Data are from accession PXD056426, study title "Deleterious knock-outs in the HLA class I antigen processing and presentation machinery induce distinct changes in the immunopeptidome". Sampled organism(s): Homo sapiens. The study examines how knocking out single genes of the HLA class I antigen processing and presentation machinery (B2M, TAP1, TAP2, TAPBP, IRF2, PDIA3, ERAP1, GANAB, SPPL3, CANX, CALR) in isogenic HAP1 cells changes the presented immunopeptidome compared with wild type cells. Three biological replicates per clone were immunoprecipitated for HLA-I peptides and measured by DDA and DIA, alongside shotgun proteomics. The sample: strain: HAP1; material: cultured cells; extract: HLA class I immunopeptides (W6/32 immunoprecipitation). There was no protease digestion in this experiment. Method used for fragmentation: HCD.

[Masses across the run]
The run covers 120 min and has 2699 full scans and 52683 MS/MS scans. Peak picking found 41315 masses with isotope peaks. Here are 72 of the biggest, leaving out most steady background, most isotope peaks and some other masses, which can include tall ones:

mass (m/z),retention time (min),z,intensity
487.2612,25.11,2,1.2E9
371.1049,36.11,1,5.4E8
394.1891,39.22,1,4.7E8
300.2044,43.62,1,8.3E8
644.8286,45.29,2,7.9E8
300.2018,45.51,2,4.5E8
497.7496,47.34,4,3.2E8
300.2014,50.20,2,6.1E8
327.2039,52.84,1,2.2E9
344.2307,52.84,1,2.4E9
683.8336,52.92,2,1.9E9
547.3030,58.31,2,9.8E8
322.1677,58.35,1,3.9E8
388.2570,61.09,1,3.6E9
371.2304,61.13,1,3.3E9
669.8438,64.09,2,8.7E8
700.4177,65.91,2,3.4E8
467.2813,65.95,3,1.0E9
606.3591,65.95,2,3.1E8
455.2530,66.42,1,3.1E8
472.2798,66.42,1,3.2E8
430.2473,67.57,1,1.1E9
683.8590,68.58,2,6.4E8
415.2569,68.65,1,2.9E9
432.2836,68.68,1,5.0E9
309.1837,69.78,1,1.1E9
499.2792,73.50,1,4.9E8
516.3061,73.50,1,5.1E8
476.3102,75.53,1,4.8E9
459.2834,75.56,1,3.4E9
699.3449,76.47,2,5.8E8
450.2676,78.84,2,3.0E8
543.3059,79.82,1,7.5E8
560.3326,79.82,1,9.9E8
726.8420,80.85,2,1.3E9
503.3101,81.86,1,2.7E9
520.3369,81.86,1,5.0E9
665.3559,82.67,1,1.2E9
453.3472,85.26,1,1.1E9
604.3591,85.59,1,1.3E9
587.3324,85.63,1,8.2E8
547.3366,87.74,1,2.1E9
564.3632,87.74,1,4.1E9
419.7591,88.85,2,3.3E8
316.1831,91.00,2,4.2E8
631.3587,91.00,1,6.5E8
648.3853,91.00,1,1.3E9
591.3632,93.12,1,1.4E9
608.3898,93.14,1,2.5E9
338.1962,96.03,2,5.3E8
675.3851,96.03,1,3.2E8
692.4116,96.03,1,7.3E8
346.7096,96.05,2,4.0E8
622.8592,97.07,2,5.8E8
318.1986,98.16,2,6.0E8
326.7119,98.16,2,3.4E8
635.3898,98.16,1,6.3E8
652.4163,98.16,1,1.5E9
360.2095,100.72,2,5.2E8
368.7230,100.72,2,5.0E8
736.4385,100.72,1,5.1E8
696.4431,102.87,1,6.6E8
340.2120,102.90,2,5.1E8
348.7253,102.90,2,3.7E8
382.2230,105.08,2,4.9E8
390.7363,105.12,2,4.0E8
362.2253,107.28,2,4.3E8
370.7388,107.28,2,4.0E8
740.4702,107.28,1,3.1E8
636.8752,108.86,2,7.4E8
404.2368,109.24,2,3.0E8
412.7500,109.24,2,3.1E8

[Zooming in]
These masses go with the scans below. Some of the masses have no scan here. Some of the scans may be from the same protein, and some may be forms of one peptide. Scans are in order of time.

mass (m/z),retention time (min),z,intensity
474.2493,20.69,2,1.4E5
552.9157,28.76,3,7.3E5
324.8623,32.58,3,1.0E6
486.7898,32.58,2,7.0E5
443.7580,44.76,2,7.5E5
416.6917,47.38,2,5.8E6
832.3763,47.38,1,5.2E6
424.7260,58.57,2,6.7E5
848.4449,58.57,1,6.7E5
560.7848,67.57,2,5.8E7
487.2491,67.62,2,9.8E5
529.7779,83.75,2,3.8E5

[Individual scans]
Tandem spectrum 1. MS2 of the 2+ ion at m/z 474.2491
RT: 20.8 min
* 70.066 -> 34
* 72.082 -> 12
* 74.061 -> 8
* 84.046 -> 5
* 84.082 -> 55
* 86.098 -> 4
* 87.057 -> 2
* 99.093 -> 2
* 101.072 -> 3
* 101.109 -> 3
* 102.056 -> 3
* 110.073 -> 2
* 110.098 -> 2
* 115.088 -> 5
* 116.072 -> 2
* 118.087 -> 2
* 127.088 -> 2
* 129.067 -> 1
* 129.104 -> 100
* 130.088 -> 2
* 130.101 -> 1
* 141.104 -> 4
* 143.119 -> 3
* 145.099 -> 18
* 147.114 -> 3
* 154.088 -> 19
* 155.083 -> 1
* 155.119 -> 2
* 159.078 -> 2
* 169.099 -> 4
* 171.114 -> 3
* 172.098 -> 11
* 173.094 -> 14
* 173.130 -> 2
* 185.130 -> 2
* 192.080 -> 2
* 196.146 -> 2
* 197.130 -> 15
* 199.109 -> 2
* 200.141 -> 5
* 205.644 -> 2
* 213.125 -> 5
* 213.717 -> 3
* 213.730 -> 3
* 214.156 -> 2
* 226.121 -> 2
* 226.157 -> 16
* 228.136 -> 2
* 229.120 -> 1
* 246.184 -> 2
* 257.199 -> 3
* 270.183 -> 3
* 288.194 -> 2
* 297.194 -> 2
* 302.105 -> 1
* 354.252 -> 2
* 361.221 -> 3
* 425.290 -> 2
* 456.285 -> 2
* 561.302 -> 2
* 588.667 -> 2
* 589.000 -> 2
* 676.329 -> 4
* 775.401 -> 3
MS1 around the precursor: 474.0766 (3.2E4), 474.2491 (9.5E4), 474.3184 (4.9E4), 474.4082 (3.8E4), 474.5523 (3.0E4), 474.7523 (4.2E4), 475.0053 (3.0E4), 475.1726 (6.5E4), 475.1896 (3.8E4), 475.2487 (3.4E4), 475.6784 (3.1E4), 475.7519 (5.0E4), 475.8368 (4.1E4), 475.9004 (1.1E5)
Peptide: TAVDNNSKV - secure, 99%
Matched peaks:
* 70.066 -> 34 unassigned
* 72.082 -> 12 immonium V
* 74.061 -> 8 a_1
* 84.046 -> 5 unassigned
* 84.082 -> 55 immonium K-NH3
* 86.098 -> 4 unassigned
* 87.057 -> 2 immonium N
* 99.093 -> 2 unassigned
* 101.072 -> 3 unassigned
* 101.109 -> 3 immonium K
* 102.056 -> 3 unassigned
* 110.073 -> 2 unassigned
* 110.098 -> 2 unassigned
* 115.088 -> 5 unassigned
* 116.072 -> 2 unassigned
* 118.087 -> 2 y_1
* 127.088 -> 2 unassigned
* 129.067 -> 1 unassigned
* 129.104 -> 100 unassigned
* 130.088 -> 2 unassigned
* 130.101 -> 1 unassigned
* 141.104 -> 4 unassigned
* 143.119 -> 3 unassigned
* 145.099 -> 18 a_2
* 147.114 -> 3 unassigned
* 154.088 -> 19 unassigned
* 155.083 -> 1 b_2-H2O
* 155.119 -> 2 unassigned
* 159.078 -> 2 unassigned
* 169.099 -> 4 unassigned
* 171.114 -> 3 unassigned
* 172.098 -> 11 unassigned
* 173.094 -> 14 b_2
* 173.130 -> 2 unassigned
* 185.130 -> 2 unassigned
* 192.080 -> 2 unassigned
* 196.146 -> 2 unassigned
* 197.130 -> 15 unassigned
* 199.109 -> 2 unassigned
* 200.141 -> 5 unassigned
* 205.644 -> 2 unassigned
* 213.125 -> 5 unassigned
* 213.717 -> 3 unassigned
* 213.730 -> 3 unassigned
* 214.156 -> 2 unassigned
* 226.121 -> 2 unassigned
* 226.157 -> 16 unassigned
* 228.136 -> 2 unassigned
* 229.120 -> 1 unassigned
* 246.184 -> 2 y_2
* 257.199 -> 3 unassigned
* 270.183 -> 3 unassigned
* 288.194 -> 2 unassigned
* 297.194 -> 2 unassigned
* 302.105 -> 1 unassigned
* 354.252 -> 2 unassigned
* 361.221 -> 3 unassigned
* 425.290 -> 2 unassigned
* 456.285 -> 2 unassigned
* 561.302 -> 2 y_5
* 588.667 -> 2 unassigned
* 589.000 -> 2 unassigned
* 676.329 -> 4 y_6
* 775.401 -> 3 y_7

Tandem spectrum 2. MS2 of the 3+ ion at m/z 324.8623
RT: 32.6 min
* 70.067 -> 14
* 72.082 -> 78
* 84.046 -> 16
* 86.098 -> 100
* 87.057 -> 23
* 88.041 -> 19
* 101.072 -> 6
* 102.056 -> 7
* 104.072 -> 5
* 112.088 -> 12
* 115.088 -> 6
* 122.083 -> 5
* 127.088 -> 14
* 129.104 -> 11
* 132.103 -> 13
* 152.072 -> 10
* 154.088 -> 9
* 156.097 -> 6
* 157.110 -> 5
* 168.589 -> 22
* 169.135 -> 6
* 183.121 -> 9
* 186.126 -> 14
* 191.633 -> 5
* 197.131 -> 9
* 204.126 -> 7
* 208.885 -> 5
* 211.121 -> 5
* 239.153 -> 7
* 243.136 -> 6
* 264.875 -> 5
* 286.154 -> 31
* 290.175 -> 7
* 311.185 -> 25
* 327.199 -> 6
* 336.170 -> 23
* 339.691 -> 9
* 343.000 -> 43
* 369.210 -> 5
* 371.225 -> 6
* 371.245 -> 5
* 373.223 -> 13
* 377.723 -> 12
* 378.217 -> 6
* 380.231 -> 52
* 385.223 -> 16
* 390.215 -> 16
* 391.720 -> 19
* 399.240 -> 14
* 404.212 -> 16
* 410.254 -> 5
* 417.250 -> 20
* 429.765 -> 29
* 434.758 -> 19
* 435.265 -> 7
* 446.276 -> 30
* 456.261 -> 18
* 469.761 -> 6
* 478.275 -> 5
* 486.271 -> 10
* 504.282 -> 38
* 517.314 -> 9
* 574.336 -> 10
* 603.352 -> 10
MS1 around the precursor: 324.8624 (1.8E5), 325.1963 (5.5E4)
Peptide: RELGAARSL - secure, 98%
Matched peaks:
* 70.067 -> 14 unassigned
* 72.082 -> 78 unassigned
* 84.046 -> 16 immonium E-H2O
* 86.098 -> 100 immonium L/I
* 87.057 -> 23 unassigned
* 88.041 -> 19 unassigned
* 101.072 -> 6 unassigned
* 102.056 -> 7 immonium E
* 104.072 -> 5 unassigned
* 112.088 -> 12 immonium R-NH3
* 115.088 -> 6 unassigned
* 122.083 -> 5 unassigned
* 127.088 -> 14 unassigned
* 129.104 -> 11 unassigned
* 132.103 -> 13 y_1
* 152.072 -> 10 unassigned
* 154.088 -> 9 unassigned
* 156.097 -> 6 unassigned
* 157.110 -> 5 unassigned
* 168.589 -> 22 unassigned
* 169.135 -> 6 unassigned
* 183.121 -> 9 unassigned
* 186.126 -> 14 unassigned
* 191.633 -> 5 unassigned
* 197.131 -> 9 unassigned
* 204.126 -> 7 unassigned
* 208.885 -> 5 unassigned
* 211.121 -> 5 unassigned
* 239.153 -> 7 unassigned
* 243.136 -> 6 unassigned
* 264.875 -> 5 unassigned
* 286.154 -> 31 b_2
* 290.175 -> 7 unassigned
* 311.185 -> 25 unassigned
* 327.199 -> 6 unassigned
* 336.170 -> 23 unassigned
* 339.691 -> 9 unassigned
* 343.000 -> 43 unassigned
* 369.210 -> 5 b_7-NH3(2+)
* 371.225 -> 6 unassigned
* 371.245 -> 5 a_3
* 373.223 -> 13 unassigned
* 377.723 -> 12 b_7(2+)
* 378.217 -> 6 unassigned
* 380.231 -> 52 unassigned
* 385.223 -> 16 unassigned
* 390.215 -> 16 unassigned
* 391.720 -> 19 unassigned
* 399.240 -> 14 b_3
* 404.212 -> 16 unassigned
* 410.254 -> 5 unassigned
* 417.250 -> 20 unassigned
* 429.765 -> 29 unassigned
* 434.758 -> 19 unassigned
* 435.265 -> 7 unassigned
* 446.276 -> 30 y_4
* 456.261 -> 18 b_4
* 469.761 -> 6 unassigned
* 478.275 -> 5 unassigned
* 486.271 -> 10 unassigned
* 504.282 -> 38 unassigned
* 517.314 -> 9 y_5
* 574.336 -> 10 y_6
* 603.352 -> 10 unassigned

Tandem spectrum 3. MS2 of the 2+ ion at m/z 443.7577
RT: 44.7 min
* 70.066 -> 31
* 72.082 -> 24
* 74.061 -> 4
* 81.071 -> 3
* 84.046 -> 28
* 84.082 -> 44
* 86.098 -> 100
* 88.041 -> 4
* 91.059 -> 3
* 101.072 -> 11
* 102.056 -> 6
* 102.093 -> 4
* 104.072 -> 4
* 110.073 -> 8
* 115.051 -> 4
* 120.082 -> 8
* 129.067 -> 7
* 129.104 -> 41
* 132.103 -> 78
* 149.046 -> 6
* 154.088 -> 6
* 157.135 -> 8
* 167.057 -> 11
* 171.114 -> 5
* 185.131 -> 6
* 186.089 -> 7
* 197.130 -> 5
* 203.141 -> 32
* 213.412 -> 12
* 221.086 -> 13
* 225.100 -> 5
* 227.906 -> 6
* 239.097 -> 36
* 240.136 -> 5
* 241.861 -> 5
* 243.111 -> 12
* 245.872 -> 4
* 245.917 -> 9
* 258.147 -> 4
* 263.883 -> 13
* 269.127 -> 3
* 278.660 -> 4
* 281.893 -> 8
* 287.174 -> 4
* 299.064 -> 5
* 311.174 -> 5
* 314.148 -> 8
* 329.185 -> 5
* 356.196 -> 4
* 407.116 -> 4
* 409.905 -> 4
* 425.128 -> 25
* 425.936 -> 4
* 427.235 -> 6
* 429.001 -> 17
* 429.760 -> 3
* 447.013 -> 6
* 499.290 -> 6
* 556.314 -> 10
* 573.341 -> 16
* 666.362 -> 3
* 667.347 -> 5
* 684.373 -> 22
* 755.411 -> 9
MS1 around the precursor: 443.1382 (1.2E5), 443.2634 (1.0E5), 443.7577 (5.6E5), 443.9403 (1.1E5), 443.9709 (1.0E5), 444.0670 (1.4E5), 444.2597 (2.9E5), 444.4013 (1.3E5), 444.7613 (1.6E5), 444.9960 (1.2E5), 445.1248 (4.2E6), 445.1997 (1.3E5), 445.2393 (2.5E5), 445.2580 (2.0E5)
Peptide: KEALGGQAL - secure, 99%
Matched peaks:
* 70.066 -> 31 unassigned
* 72.082 -> 24 unassigned
* 74.061 -> 4 unassigned
* 81.071 -> 3 unassigned
* 84.046 -> 28 immonium E-H2O
* 84.082 -> 44 immonium K-NH3
* 86.098 -> 100 immonium L/I
* 88.041 -> 4 unassigned
* 91.059 -> 3 unassigned
* 101.072 -> 11 immonium Q
* 102.056 -> 6 immonium E
* 102.093 -> 4 unassigned
* 104.072 -> 4 unassigned
* 110.073 -> 8 unassigned
* 115.051 -> 4 unassigned
* 120.082 -> 8 unassigned
* 129.067 -> 7 unassigned
* 129.104 -> 41 unassigned
* 132.103 -> 78 y_1
* 149.046 -> 6 unassigned
* 154.088 -> 6 unassigned
* 157.135 -> 8 unassigned
* 167.057 -> 11 unassigned
* 171.114 -> 5 unassigned
* 185.131 -> 6 y_2-H2O
* 186.089 -> 7 unassigned
* 197.130 -> 5 unassigned
* 203.141 -> 32 y_2
* 213.412 -> 12 unassigned
* 221.086 -> 13 unassigned
* 225.100 -> 5 unassigned
* 227.906 -> 6 unassigned
* 239.097 -> 36 unassigned
* 240.136 -> 5 b_2-H2O
* 241.861 -> 5 unassigned
* 243.111 -> 12 int GGQ
* 245.872 -> 4 unassigned
* 245.917 -> 9 unassigned
* 258.147 -> 4 b_2
* 263.883 -> 13 unassigned
* 269.127 -> 3 unassigned
* 278.660 -> 4 b_6(2+)
* 281.893 -> 8 unassigned
* 287.174 -> 4 unassigned
* 299.064 -> 5 unassigned
* 311.174 -> 5 b_3-H2O
* 314.148 -> 8 int GGQA
* 329.185 -> 5 b_3
* 356.196 -> 4 int LGGQ
* 407.116 -> 4 unassigned
* 409.905 -> 4 unassigned
* 425.128 -> 25 unassigned
* 425.936 -> 4 unassigned
* 427.235 -> 6 unassigned
* 429.001 -> 17 unassigned
* 429.760 -> 3 unassigned
* 447.013 -> 6 unassigned
* 499.290 -> 6 b_5
* 556.314 -> 10 b_6
* 573.341 -> 16 unassigned
* 666.362 -> 3 b_7-H2O
* 667.347 -> 5 b_7-NH3
* 684.373 -> 22 b_7
* 755.411 -> 9 b_8

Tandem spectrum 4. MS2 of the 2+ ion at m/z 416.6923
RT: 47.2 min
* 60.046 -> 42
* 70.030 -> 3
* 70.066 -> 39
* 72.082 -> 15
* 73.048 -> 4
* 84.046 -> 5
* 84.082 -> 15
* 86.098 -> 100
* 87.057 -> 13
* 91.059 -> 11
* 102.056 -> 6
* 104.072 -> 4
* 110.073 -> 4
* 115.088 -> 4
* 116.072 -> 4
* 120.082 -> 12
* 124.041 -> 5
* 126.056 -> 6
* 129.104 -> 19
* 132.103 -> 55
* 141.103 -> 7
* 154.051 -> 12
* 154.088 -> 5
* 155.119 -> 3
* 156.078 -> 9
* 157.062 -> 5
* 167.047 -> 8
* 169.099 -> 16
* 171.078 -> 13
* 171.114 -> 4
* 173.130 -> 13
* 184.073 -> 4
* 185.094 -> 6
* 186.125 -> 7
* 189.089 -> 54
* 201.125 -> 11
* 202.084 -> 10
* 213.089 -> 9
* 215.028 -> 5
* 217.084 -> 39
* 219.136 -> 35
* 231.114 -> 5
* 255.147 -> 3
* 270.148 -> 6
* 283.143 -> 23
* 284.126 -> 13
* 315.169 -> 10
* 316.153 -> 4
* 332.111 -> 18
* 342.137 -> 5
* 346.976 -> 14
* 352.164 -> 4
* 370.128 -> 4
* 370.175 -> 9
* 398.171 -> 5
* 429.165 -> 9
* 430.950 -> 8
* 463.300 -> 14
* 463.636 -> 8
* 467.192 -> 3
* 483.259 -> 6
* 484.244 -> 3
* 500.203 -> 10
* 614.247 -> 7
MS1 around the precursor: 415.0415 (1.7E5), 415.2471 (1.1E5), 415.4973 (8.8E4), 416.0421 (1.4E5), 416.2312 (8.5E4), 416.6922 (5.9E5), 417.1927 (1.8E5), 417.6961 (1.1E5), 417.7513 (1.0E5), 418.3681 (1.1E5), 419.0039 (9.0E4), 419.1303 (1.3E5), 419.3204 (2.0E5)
Peptide: SEDPANSL - secure, 99%
Matched peaks:
* 60.046 -> 42 a_1
* 70.030 -> 3 unassigned
* 70.066 -> 39 immonium P
* 72.082 -> 15 unassigned
* 73.048 -> 4 unassigned
* 84.046 -> 5 immonium E-H2O
* 84.082 -> 15 unassigned
* 86.098 -> 100 immonium L/I
* 87.057 -> 13 immonium N
* 91.059 -> 11 unassigned
* 102.056 -> 6 immonium E
* 104.072 -> 4 unassigned
* 110.073 -> 4 unassigned
* 115.088 -> 4 unassigned
* 116.072 -> 4 unassigned
* 120.082 -> 12 unassigned
* 124.041 -> 5 unassigned
* 126.056 -> 6 unassigned
* 129.104 -> 19 unassigned
* 132.103 -> 55 y_1
* 141.103 -> 7 int PA-CO
* 154.051 -> 12 unassigned
* 154.088 -> 5 unassigned
* 155.119 -> 3 unassigned
* 156.078 -> 9 unassigned
* 157.062 -> 5 unassigned
* 167.047 -> 8 unassigned
* 169.099 -> 16 int PA
* 171.078 -> 13 unassigned
* 171.114 -> 4 unassigned
* 173.130 -> 13 unassigned
* 184.073 -> 4 int NS-H2O
* 185.094 -> 6 int DP-CO
* 186.125 -> 7 unassigned
* 189.089 -> 54 a_2
* 201.125 -> 11 y_2-H2O
* 202.084 -> 10 int NS
* 213.089 -> 9 int DP
* 215.028 -> 5 unassigned
* 217.084 -> 39 b_2
* 219.136 -> 35 y_2
* 231.114 -> 5 unassigned
* 255.147 -> 3 unassigned
* 270.148 -> 6 unassigned
* 283.143 -> 23 int PAN
* 284.126 -> 13 int DPA
* 315.169 -> 10 y_3-H2O
* 316.153 -> 4 y_3-NH3
* 332.111 -> 18 b_3
* 342.137 -> 5 int EDP
* 346.976 -> 14 unassigned
* 352.164 -> 4 unassigned
* 370.128 -> 4 unassigned
* 370.175 -> 9 int PANS
* 398.171 -> 5 int DPAN
* 429.165 -> 9 b_4
* 430.950 -> 8 unassigned
* 463.300 -> 14 unassigned
* 463.636 -> 8 unassigned
* 467.192 -> 3 unassigned
* 483.259 -> 6 y_5-H2O
* 484.244 -> 3 y_5-NH3
* 500.203 -> 10 b_5
* 614.247 -> 7 b_6

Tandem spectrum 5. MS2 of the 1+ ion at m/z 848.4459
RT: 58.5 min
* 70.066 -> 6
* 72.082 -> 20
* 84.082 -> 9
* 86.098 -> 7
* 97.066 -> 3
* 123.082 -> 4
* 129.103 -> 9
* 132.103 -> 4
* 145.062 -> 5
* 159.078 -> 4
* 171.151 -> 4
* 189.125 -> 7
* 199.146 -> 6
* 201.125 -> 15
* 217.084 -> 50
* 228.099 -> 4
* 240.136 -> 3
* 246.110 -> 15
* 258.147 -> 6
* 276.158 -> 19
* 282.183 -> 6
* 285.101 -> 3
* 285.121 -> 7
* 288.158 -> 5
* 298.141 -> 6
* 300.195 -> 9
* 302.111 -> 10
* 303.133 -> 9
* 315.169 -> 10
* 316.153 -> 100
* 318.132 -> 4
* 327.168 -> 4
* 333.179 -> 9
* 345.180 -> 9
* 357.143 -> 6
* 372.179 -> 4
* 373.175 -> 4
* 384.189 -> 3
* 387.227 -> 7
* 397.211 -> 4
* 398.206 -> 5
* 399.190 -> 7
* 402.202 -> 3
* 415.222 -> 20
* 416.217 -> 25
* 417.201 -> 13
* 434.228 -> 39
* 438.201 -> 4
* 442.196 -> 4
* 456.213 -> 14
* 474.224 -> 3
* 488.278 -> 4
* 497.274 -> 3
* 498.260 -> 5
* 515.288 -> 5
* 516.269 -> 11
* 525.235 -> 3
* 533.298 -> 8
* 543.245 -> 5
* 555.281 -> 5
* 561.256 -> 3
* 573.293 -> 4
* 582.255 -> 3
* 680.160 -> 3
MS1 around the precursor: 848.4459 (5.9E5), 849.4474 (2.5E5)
Peptide: SEVVTGSGL - secure, 99%
Matched peaks:
* 70.066 -> 6 unassigned
* 72.082 -> 20 immonium V
* 84.082 -> 9 unassigned
* 86.098 -> 7 immonium L/I
* 97.066 -> 3 unassigned
* 123.082 -> 4 unassigned
* 129.103 -> 9 unassigned
* 132.103 -> 4 y_1
* 145.062 -> 5 int GS
* 159.078 -> 4 int TG
* 171.151 -> 4 int VV-CO
* 189.125 -> 7 y_2
* 199.146 -> 6 int VV
* 201.125 -> 15 int VT
* 217.084 -> 50 b_2
* 228.099 -> 4 int TGS-H2O
* 240.136 -> 3 unassigned
* 246.110 -> 15 int TGS
* 258.147 -> 6 y_3-H2O
* 276.158 -> 19 y_3
* 282.183 -> 6 int VVT-H2O
* 285.101 -> 3 unassigned
* 285.121 -> 7 unassigned
* 288.158 -> 5 a_3
* 298.141 -> 6 unassigned
* 300.195 -> 9 int VVT
* 302.111 -> 10 unassigned
* 303.133 -> 9 int TGSG
* 315.169 -> 10 y_4-H2O
* 316.153 -> 100 b_3
* 318.132 -> 4 unassigned
* 327.168 -> 4 unassigned
* 333.179 -> 9 y_4
* 345.180 -> 9 int VTGS
* 357.143 -> 6 unassigned
* 372.179 -> 4 unassigned
* 373.175 -> 4 unassigned
* 384.189 -> 3 unassigned
* 387.227 -> 7 a_4
* 397.211 -> 4 b_4-H2O
* 398.206 -> 5 unassigned
* 399.190 -> 7 unassigned
* 402.202 -> 3 unassigned
* 415.222 -> 20 b_4
* 416.217 -> 25 y_5-H2O
* 417.201 -> 13 unassigned
* 434.228 -> 39 y_5
* 438.201 -> 4 unassigned
* 442.196 -> 4 unassigned
* 456.213 -> 14 unassigned
* 474.224 -> 3 unassigned
* 488.278 -> 4 a_5
* 497.274 -> 3 unassigned
* 498.260 -> 5 b_5-H2O
* 515.288 -> 5 y_6-H2O
* 516.269 -> 11 b_5
* 525.235 -> 3 unassigned
* 533.298 -> 8 y_6
* 543.245 -> 5 unassigned
* 555.281 -> 5 b_6-H2O
* 561.256 -> 3 unassigned
* 573.293 -> 4 b_6
* 582.255 -> 3 unassigned
* 680.160 -> 3 unassigned

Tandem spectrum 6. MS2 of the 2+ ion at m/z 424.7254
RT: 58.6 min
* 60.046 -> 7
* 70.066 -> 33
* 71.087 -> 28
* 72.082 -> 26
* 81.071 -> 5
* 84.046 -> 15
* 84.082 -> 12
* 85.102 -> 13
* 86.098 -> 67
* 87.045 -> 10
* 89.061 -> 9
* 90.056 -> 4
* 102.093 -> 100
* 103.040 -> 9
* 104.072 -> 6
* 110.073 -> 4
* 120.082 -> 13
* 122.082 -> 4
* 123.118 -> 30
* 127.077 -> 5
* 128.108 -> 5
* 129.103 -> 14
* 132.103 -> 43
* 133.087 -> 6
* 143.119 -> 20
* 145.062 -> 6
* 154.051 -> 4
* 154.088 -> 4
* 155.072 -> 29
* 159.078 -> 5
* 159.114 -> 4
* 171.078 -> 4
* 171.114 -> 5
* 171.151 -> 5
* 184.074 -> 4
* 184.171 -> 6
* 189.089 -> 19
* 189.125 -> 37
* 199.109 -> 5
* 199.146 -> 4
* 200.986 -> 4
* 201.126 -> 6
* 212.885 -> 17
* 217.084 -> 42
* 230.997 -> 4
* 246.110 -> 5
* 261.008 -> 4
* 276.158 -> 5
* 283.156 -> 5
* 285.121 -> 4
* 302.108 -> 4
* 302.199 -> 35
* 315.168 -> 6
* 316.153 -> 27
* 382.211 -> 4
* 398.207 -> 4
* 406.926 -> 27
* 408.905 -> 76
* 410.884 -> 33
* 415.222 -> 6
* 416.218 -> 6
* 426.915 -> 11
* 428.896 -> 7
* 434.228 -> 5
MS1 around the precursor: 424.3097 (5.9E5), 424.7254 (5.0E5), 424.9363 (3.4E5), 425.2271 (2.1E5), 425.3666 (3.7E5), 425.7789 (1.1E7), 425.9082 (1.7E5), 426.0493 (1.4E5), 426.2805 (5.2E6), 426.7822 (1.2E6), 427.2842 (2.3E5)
Same neutral mass as scan 5, at another charge and at about the same time. The peaks in common include that scan's b_2, b_3, b_4, y_1, y_2, y_3 and y_5.
Peptide: SEVVTGSGL - secure, 99%
Matched peaks:
* 60.046 -> 7 a_1
* 70.066 -> 33 unassigned
* 71.087 -> 28 unassigned
* 72.082 -> 26 immonium V
* 81.071 -> 5 unassigned
* 84.046 -> 15 immonium E-H2O
* 84.082 -> 12 unassigned
* 85.102 -> 13 unassigned
* 86.098 -> 67 immonium L/I
* 87.045 -> 10 unassigned
* 89.061 -> 9 unassigned
* 90.056 -> 4 unassigned
* 102.093 -> 100 unassigned
* 103.040 -> 9 unassigned
* 104.072 -> 6 unassigned
* 110.073 -> 4 unassigned
* 120.082 -> 13 unassigned
* 122.082 -> 4 unassigned
* 123.118 -> 30 unassigned
* 127.077 -> 5 unassigned
* 128.108 -> 5 unassigned
* 129.103 -> 14 unassigned
* 132.103 -> 43 y_1
* 133.087 -> 6 unassigned
* 143.119 -> 20 unassigned
* 145.062 -> 6 unassigned
* 154.051 -> 4 unassigned
* 154.088 -> 4 unassigned
* 155.072 -> 29 unassigned
* 159.078 -> 5 unassigned
* 159.114 -> 4 unassigned
* 171.078 -> 4 unassigned
* 171.114 -> 5 y_2-H2O
* 171.151 -> 5 unassigned
* 184.074 -> 4 unassigned
* 184.171 -> 6 unassigned
* 189.089 -> 19 a_2
* 189.125 -> 37 y_2
* 199.109 -> 5 unassigned
* 199.146 -> 4 unassigned
* 200.986 -> 4 unassigned
* 201.126 -> 6 unassigned
* 212.885 -> 17 unassigned
* 217.084 -> 42 b_2
* 230.997 -> 4 unassigned
* 246.110 -> 5 int TGS
* 261.008 -> 4 unassigned
* 276.158 -> 5 y_3
* 283.156 -> 5 unassigned
* 285.121 -> 4 unassigned
* 302.108 -> 4 unassigned
* 302.199 -> 35 unassigned
* 315.168 -> 6 y_4-H2O
* 316.153 -> 27 b_3
* 382.211 -> 4 unassigned
* 398.207 -> 4 unassigned
* 406.926 -> 27 unassigned
* 408.905 -> 76 unassigned
* 410.884 -> 33 unassigned
* 415.222 -> 6 b_4
* 416.218 -> 6 unassigned
* 426.915 -> 11 unassigned
* 428.896 -> 7 unassigned
* 434.228 -> 5 y_5

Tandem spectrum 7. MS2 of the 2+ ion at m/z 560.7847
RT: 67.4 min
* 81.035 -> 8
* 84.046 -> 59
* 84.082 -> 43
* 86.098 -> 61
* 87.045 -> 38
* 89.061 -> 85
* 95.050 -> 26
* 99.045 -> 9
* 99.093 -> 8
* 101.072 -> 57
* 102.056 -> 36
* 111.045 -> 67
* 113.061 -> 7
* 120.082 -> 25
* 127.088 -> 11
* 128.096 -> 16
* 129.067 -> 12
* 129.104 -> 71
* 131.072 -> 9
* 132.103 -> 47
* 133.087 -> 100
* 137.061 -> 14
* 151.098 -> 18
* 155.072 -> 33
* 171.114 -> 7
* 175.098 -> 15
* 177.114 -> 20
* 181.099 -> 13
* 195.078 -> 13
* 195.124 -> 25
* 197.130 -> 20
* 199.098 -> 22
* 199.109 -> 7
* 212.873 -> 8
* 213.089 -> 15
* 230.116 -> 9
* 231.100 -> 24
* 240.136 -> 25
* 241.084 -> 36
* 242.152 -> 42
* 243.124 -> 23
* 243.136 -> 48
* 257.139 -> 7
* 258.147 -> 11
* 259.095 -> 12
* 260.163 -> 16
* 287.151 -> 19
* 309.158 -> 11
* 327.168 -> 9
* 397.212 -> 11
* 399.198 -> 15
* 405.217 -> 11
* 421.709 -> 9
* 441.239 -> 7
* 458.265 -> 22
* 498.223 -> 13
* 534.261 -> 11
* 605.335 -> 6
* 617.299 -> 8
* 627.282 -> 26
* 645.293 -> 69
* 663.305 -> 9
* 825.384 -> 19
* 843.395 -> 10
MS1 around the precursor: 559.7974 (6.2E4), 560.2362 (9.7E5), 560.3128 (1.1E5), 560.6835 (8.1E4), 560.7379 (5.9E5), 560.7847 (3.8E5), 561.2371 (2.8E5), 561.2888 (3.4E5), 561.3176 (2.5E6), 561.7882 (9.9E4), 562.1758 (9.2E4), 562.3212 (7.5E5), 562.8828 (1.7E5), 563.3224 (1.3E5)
Peptide: EEEKFPTQL - secure, 99%
Matched peaks:
* 81.035 -> 8 unassigned
* 84.046 -> 59 immonium E-H2O
* 84.082 -> 43 immonium K-NH3
* 86.098 -> 61 immonium L/I
* 87.045 -> 38 unassigned
* 89.061 -> 85 unassigned
* 95.050 -> 26 unassigned
* 99.045 -> 9 unassigned
* 99.093 -> 8 unassigned
* 101.072 -> 57 immonium Q
* 102.056 -> 36 a_1
* 111.045 -> 67 unassigned
* 113.061 -> 7 unassigned
* 120.082 -> 25 immonium F
* 127.088 -> 11 unassigned
* 128.096 -> 16 unassigned
* 129.067 -> 12 unassigned
* 129.104 -> 71 unassigned
* 131.072 -> 9 unassigned
* 132.103 -> 47 y_1
* 133.087 -> 100 unassigned
* 137.061 -> 14 unassigned
* 151.098 -> 18 unassigned
* 155.072 -> 33 unassigned
* 171.114 -> 7 unassigned
* 175.098 -> 15 unassigned
* 177.114 -> 20 unassigned
* 181.099 -> 13 unassigned
* 195.078 -> 13 unassigned
* 195.124 -> 25 unassigned
* 197.130 -> 20 unassigned
* 199.098 -> 22 unassigned
* 199.109 -> 7 unassigned
* 212.873 -> 8 unassigned
* 213.089 -> 15 unassigned
* 230.116 -> 9 unassigned
* 231.100 -> 24 a_2
* 240.136 -> 25 unassigned
* 241.084 -> 36 b_2-H2O
* 242.152 -> 42 y_2-H2O
* 243.124 -> 23 unassigned
* 243.136 -> 48 y_2-NH3
* 257.139 -> 7 unassigned
* 258.147 -> 11 unassigned
* 259.095 -> 12 b_2
* 260.163 -> 16 y_2
* 287.151 -> 19 unassigned
* 309.158 -> 11 int PTQ-H2O
* 327.168 -> 9 int PTQ
* 397.212 -> 11 unassigned
* 399.198 -> 15 unassigned
* 405.217 -> 11 int EKF
* 421.709 -> 9 unassigned
* 441.239 -> 7 y_4-NH3
* 458.265 -> 22 y_4
* 498.223 -> 13 b_4-H2O
* 534.261 -> 11 int EEKF
* 605.335 -> 6 y_5
* 617.299 -> 8 unassigned
* 627.282 -> 26 unassigned
* 645.293 -> 69 b_5-H2O
* 663.305 -> 9 b_5
* 825.384 -> 19 unassigned
* 843.395 -> 10 b_7-H2O

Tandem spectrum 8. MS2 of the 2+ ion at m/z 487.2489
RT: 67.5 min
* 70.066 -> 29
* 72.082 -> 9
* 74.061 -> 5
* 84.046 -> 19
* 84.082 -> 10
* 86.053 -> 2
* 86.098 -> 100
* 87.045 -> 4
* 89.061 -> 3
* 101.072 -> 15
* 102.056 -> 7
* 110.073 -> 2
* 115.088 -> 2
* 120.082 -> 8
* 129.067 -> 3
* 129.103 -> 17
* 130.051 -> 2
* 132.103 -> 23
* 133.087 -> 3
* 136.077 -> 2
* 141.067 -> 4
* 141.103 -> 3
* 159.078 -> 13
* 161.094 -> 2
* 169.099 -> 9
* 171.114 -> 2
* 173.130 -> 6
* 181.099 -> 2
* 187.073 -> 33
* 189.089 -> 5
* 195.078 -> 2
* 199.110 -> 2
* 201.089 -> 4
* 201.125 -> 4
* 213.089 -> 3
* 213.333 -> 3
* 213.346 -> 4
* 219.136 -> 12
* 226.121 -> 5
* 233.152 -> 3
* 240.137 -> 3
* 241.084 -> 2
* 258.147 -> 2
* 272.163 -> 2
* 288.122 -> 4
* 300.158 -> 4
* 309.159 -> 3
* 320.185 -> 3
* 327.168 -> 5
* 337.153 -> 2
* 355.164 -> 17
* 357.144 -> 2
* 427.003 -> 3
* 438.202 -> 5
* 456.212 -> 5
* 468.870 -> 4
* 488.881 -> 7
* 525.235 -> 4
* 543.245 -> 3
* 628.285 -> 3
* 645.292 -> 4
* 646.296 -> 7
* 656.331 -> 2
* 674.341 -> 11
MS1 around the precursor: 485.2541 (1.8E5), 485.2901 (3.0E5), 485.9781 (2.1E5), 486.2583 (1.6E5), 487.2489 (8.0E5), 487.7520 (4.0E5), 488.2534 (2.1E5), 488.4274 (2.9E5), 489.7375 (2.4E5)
Peptide: GEIPAGETSL - secure, 99%
Matched peaks:
* 70.066 -> 29 immonium P
* 72.082 -> 9 unassigned
* 74.061 -> 5 immonium T
* 84.046 -> 19 immonium E-H2O
* 84.082 -> 10 unassigned
* 86.053 -> 2 unassigned
* 86.098 -> 100 immonium L/I
* 87.045 -> 4 unassigned
* 89.061 -> 3 unassigned
* 101.072 -> 15 int AG-CO
* 102.056 -> 7 immonium E
* 110.073 -> 2 unassigned
* 115.088 -> 2 unassigned
* 120.082 -> 8 unassigned
* 129.067 -> 3 int AG
* 129.103 -> 17 unassigned
* 130.051 -> 2 unassigned
* 132.103 -> 23 y_1
* 133.087 -> 3 unassigned
* 136.077 -> 2 unassigned
* 141.067 -> 4 unassigned
* 141.103 -> 3 int PA-CO
* 159.078 -> 13 a_2
* 161.094 -> 2 int TS-CO
* 169.099 -> 9 int PA
* 171.114 -> 2 unassigned
* 173.130 -> 6 unassigned
* 181.099 -> 2 unassigned
* 187.073 -> 33 b_2
* 189.089 -> 5 int TS
* 195.078 -> 2 unassigned
* 199.110 -> 2 unassigned
* 201.089 -> 4 unassigned
* 201.125 -> 4 y_2-H2O
* 213.089 -> 3 unassigned
* 213.333 -> 3 unassigned
* 213.346 -> 4 unassigned
* 219.136 -> 12 y_2
* 226.121 -> 5 int PAG
* 233.152 -> 3 unassigned
* 240.137 -> 3 unassigned
* 241.084 -> 2 unassigned
* 258.147 -> 2 unassigned
* 272.163 -> 2 a_3
* 288.122 -> 4 int GET
* 300.158 -> 4 b_3
* 309.159 -> 3 unassigned
* 320.185 -> 3 y_3
* 327.168 -> 5 unassigned
* 337.153 -> 2 unassigned
* 355.164 -> 17 int PAGE
* 357.144 -> 2 unassigned
* 427.003 -> 3 unassigned
* 438.202 -> 5 unassigned
* 456.212 -> 5 int PAGET
* 468.870 -> 4 unassigned
* 488.881 -> 7 unassigned
* 525.235 -> 4 unassigned
* 543.245 -> 3 int PAGETS
* 628.285 -> 3 unassigned
* 645.292 -> 4 unassigned
* 646.296 -> 7 unassigned
* 656.331 -> 2 y_7-H2O
* 674.341 -> 11 y_7

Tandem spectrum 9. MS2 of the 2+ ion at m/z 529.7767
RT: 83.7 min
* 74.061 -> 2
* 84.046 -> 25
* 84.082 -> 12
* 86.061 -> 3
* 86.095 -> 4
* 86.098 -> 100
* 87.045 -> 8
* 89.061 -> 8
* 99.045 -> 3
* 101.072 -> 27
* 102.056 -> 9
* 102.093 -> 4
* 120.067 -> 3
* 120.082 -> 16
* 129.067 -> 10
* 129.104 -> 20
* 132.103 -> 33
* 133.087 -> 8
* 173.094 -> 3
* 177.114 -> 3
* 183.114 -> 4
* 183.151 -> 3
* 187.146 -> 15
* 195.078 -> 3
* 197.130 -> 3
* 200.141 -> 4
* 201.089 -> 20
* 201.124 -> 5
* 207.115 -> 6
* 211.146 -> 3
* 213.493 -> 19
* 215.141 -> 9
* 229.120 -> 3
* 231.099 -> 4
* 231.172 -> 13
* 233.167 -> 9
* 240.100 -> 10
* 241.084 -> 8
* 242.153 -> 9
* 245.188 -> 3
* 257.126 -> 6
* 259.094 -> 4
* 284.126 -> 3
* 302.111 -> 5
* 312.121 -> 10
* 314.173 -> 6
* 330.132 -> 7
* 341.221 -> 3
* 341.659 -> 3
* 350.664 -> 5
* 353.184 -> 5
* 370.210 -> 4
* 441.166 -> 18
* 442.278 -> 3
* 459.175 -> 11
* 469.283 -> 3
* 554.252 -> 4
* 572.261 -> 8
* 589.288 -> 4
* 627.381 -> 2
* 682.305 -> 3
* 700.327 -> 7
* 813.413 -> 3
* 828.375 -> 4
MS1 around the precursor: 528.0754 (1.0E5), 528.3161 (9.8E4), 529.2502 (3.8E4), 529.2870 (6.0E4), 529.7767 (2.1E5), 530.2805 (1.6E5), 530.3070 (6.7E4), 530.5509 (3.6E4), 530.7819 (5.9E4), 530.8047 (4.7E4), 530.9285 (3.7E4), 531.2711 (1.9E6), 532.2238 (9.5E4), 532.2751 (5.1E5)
Peptide: EEAELQQVL - secure, 99%
Matched peaks:
* 74.061 -> 2 unassigned
* 84.046 -> 25 immonium E-H2O
* 84.082 -> 12 unassigned
* 86.061 -> 3 unassigned
* 86.095 -> 4 unassigned
* 86.098 -> 100 immonium L/I
* 87.045 -> 8 unassigned
* 89.061 -> 8 unassigned
* 99.045 -> 3 unassigned
* 101.072 -> 27 immonium Q
* 102.056 -> 9 a_1
* 102.093 -> 4 unassigned
* 120.067 -> 3 unassigned
* 120.082 -> 16 unassigned
* 129.067 -> 10 unassigned
* 129.104 -> 20 unassigned
* 132.103 -> 33 y_1
* 133.087 -> 8 unassigned
* 173.094 -> 3 int EA-CO
* 177.114 -> 3 unassigned
* 183.114 -> 4 unassigned
* 183.151 -> 3 unassigned
* 187.146 -> 15 unassigned
* 195.078 -> 3 unassigned
* 197.130 -> 3 unassigned
* 200.141 -> 4 unassigned
* 201.089 -> 20 int EA
* 201.124 -> 5 unassigned
* 207.115 -> 6 unassigned
* 211.146 -> 3 unassigned
* 213.493 -> 19 unassigned
* 215.141 -> 9 unassigned
* 229.120 -> 3 unassigned
* 231.099 -> 4 a_2
* 231.172 -> 13 y_2
* 233.167 -> 9 unassigned
* 240.100 -> 10 unassigned
* 241.084 -> 8 b_2-H2O
* 242.153 -> 9 int LQ
* 245.188 -> 3 unassigned
* 257.126 -> 6 int QQ
* 259.094 -> 4 b_2
* 284.126 -> 3 unassigned
* 302.111 -> 5 unassigned
* 312.121 -> 10 b_3-H2O
* 314.173 -> 6 int AEL
* 330.132 -> 7 b_3
* 341.221 -> 3 y_3-H2O
* 341.659 -> 3 unassigned
* 350.664 -> 5 unassigned
* 353.184 -> 5 unassigned
* 370.210 -> 4 int LQQ
* 441.166 -> 18 b_4-H2O
* 442.278 -> 3 unassigned
* 459.175 -> 11 b_4
* 469.283 -> 3 y_4-H2O
* 554.252 -> 4 b_5-H2O
* 572.261 -> 8 b_5
* 589.288 -> 4 unassigned
* 627.381 -> 2 unassigned
* 682.305 -> 3 b_6-H2O
* 700.327 -> 7 b_6
* 813.413 -> 3 unassigned
* 828.375 -> 4 b_7

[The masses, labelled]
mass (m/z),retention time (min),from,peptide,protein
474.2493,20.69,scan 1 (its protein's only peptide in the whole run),TAVDNNSKV,CIAPIN1 (rests on one peptide)
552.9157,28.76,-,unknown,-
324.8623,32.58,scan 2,RELGAARSL,SMU1
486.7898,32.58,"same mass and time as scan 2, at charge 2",RELGAARSL,SMU1
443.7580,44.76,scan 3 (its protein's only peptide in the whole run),KEALGGQAL,HNRNPUL1 (rests on one peptide)
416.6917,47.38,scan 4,SEDPANSL,ITM2A
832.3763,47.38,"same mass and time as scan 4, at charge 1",SEDPANSL,ITM2A
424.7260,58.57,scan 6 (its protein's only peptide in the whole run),SEVVTGSGL,CYFIP2 (rests on one peptide)
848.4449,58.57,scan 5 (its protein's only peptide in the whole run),SEVVTGSGL,CYFIP2 (rests on one peptide)
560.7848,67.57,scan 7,EEEKFPTQL,SMU1
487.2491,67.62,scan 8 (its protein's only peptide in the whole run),GEIPAGETSL,OSMR (rests on one peptide)
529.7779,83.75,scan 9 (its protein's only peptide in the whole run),EEAELQQVL,ANKRD13A (rests on one peptide)

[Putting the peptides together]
- Scans 2 and 7: 2 peptides of WD40 repeat-containing protein SMU1 (SMU1, Q2TAY7). These scans cover residues 88-96 and 197-205 of its 513 residues.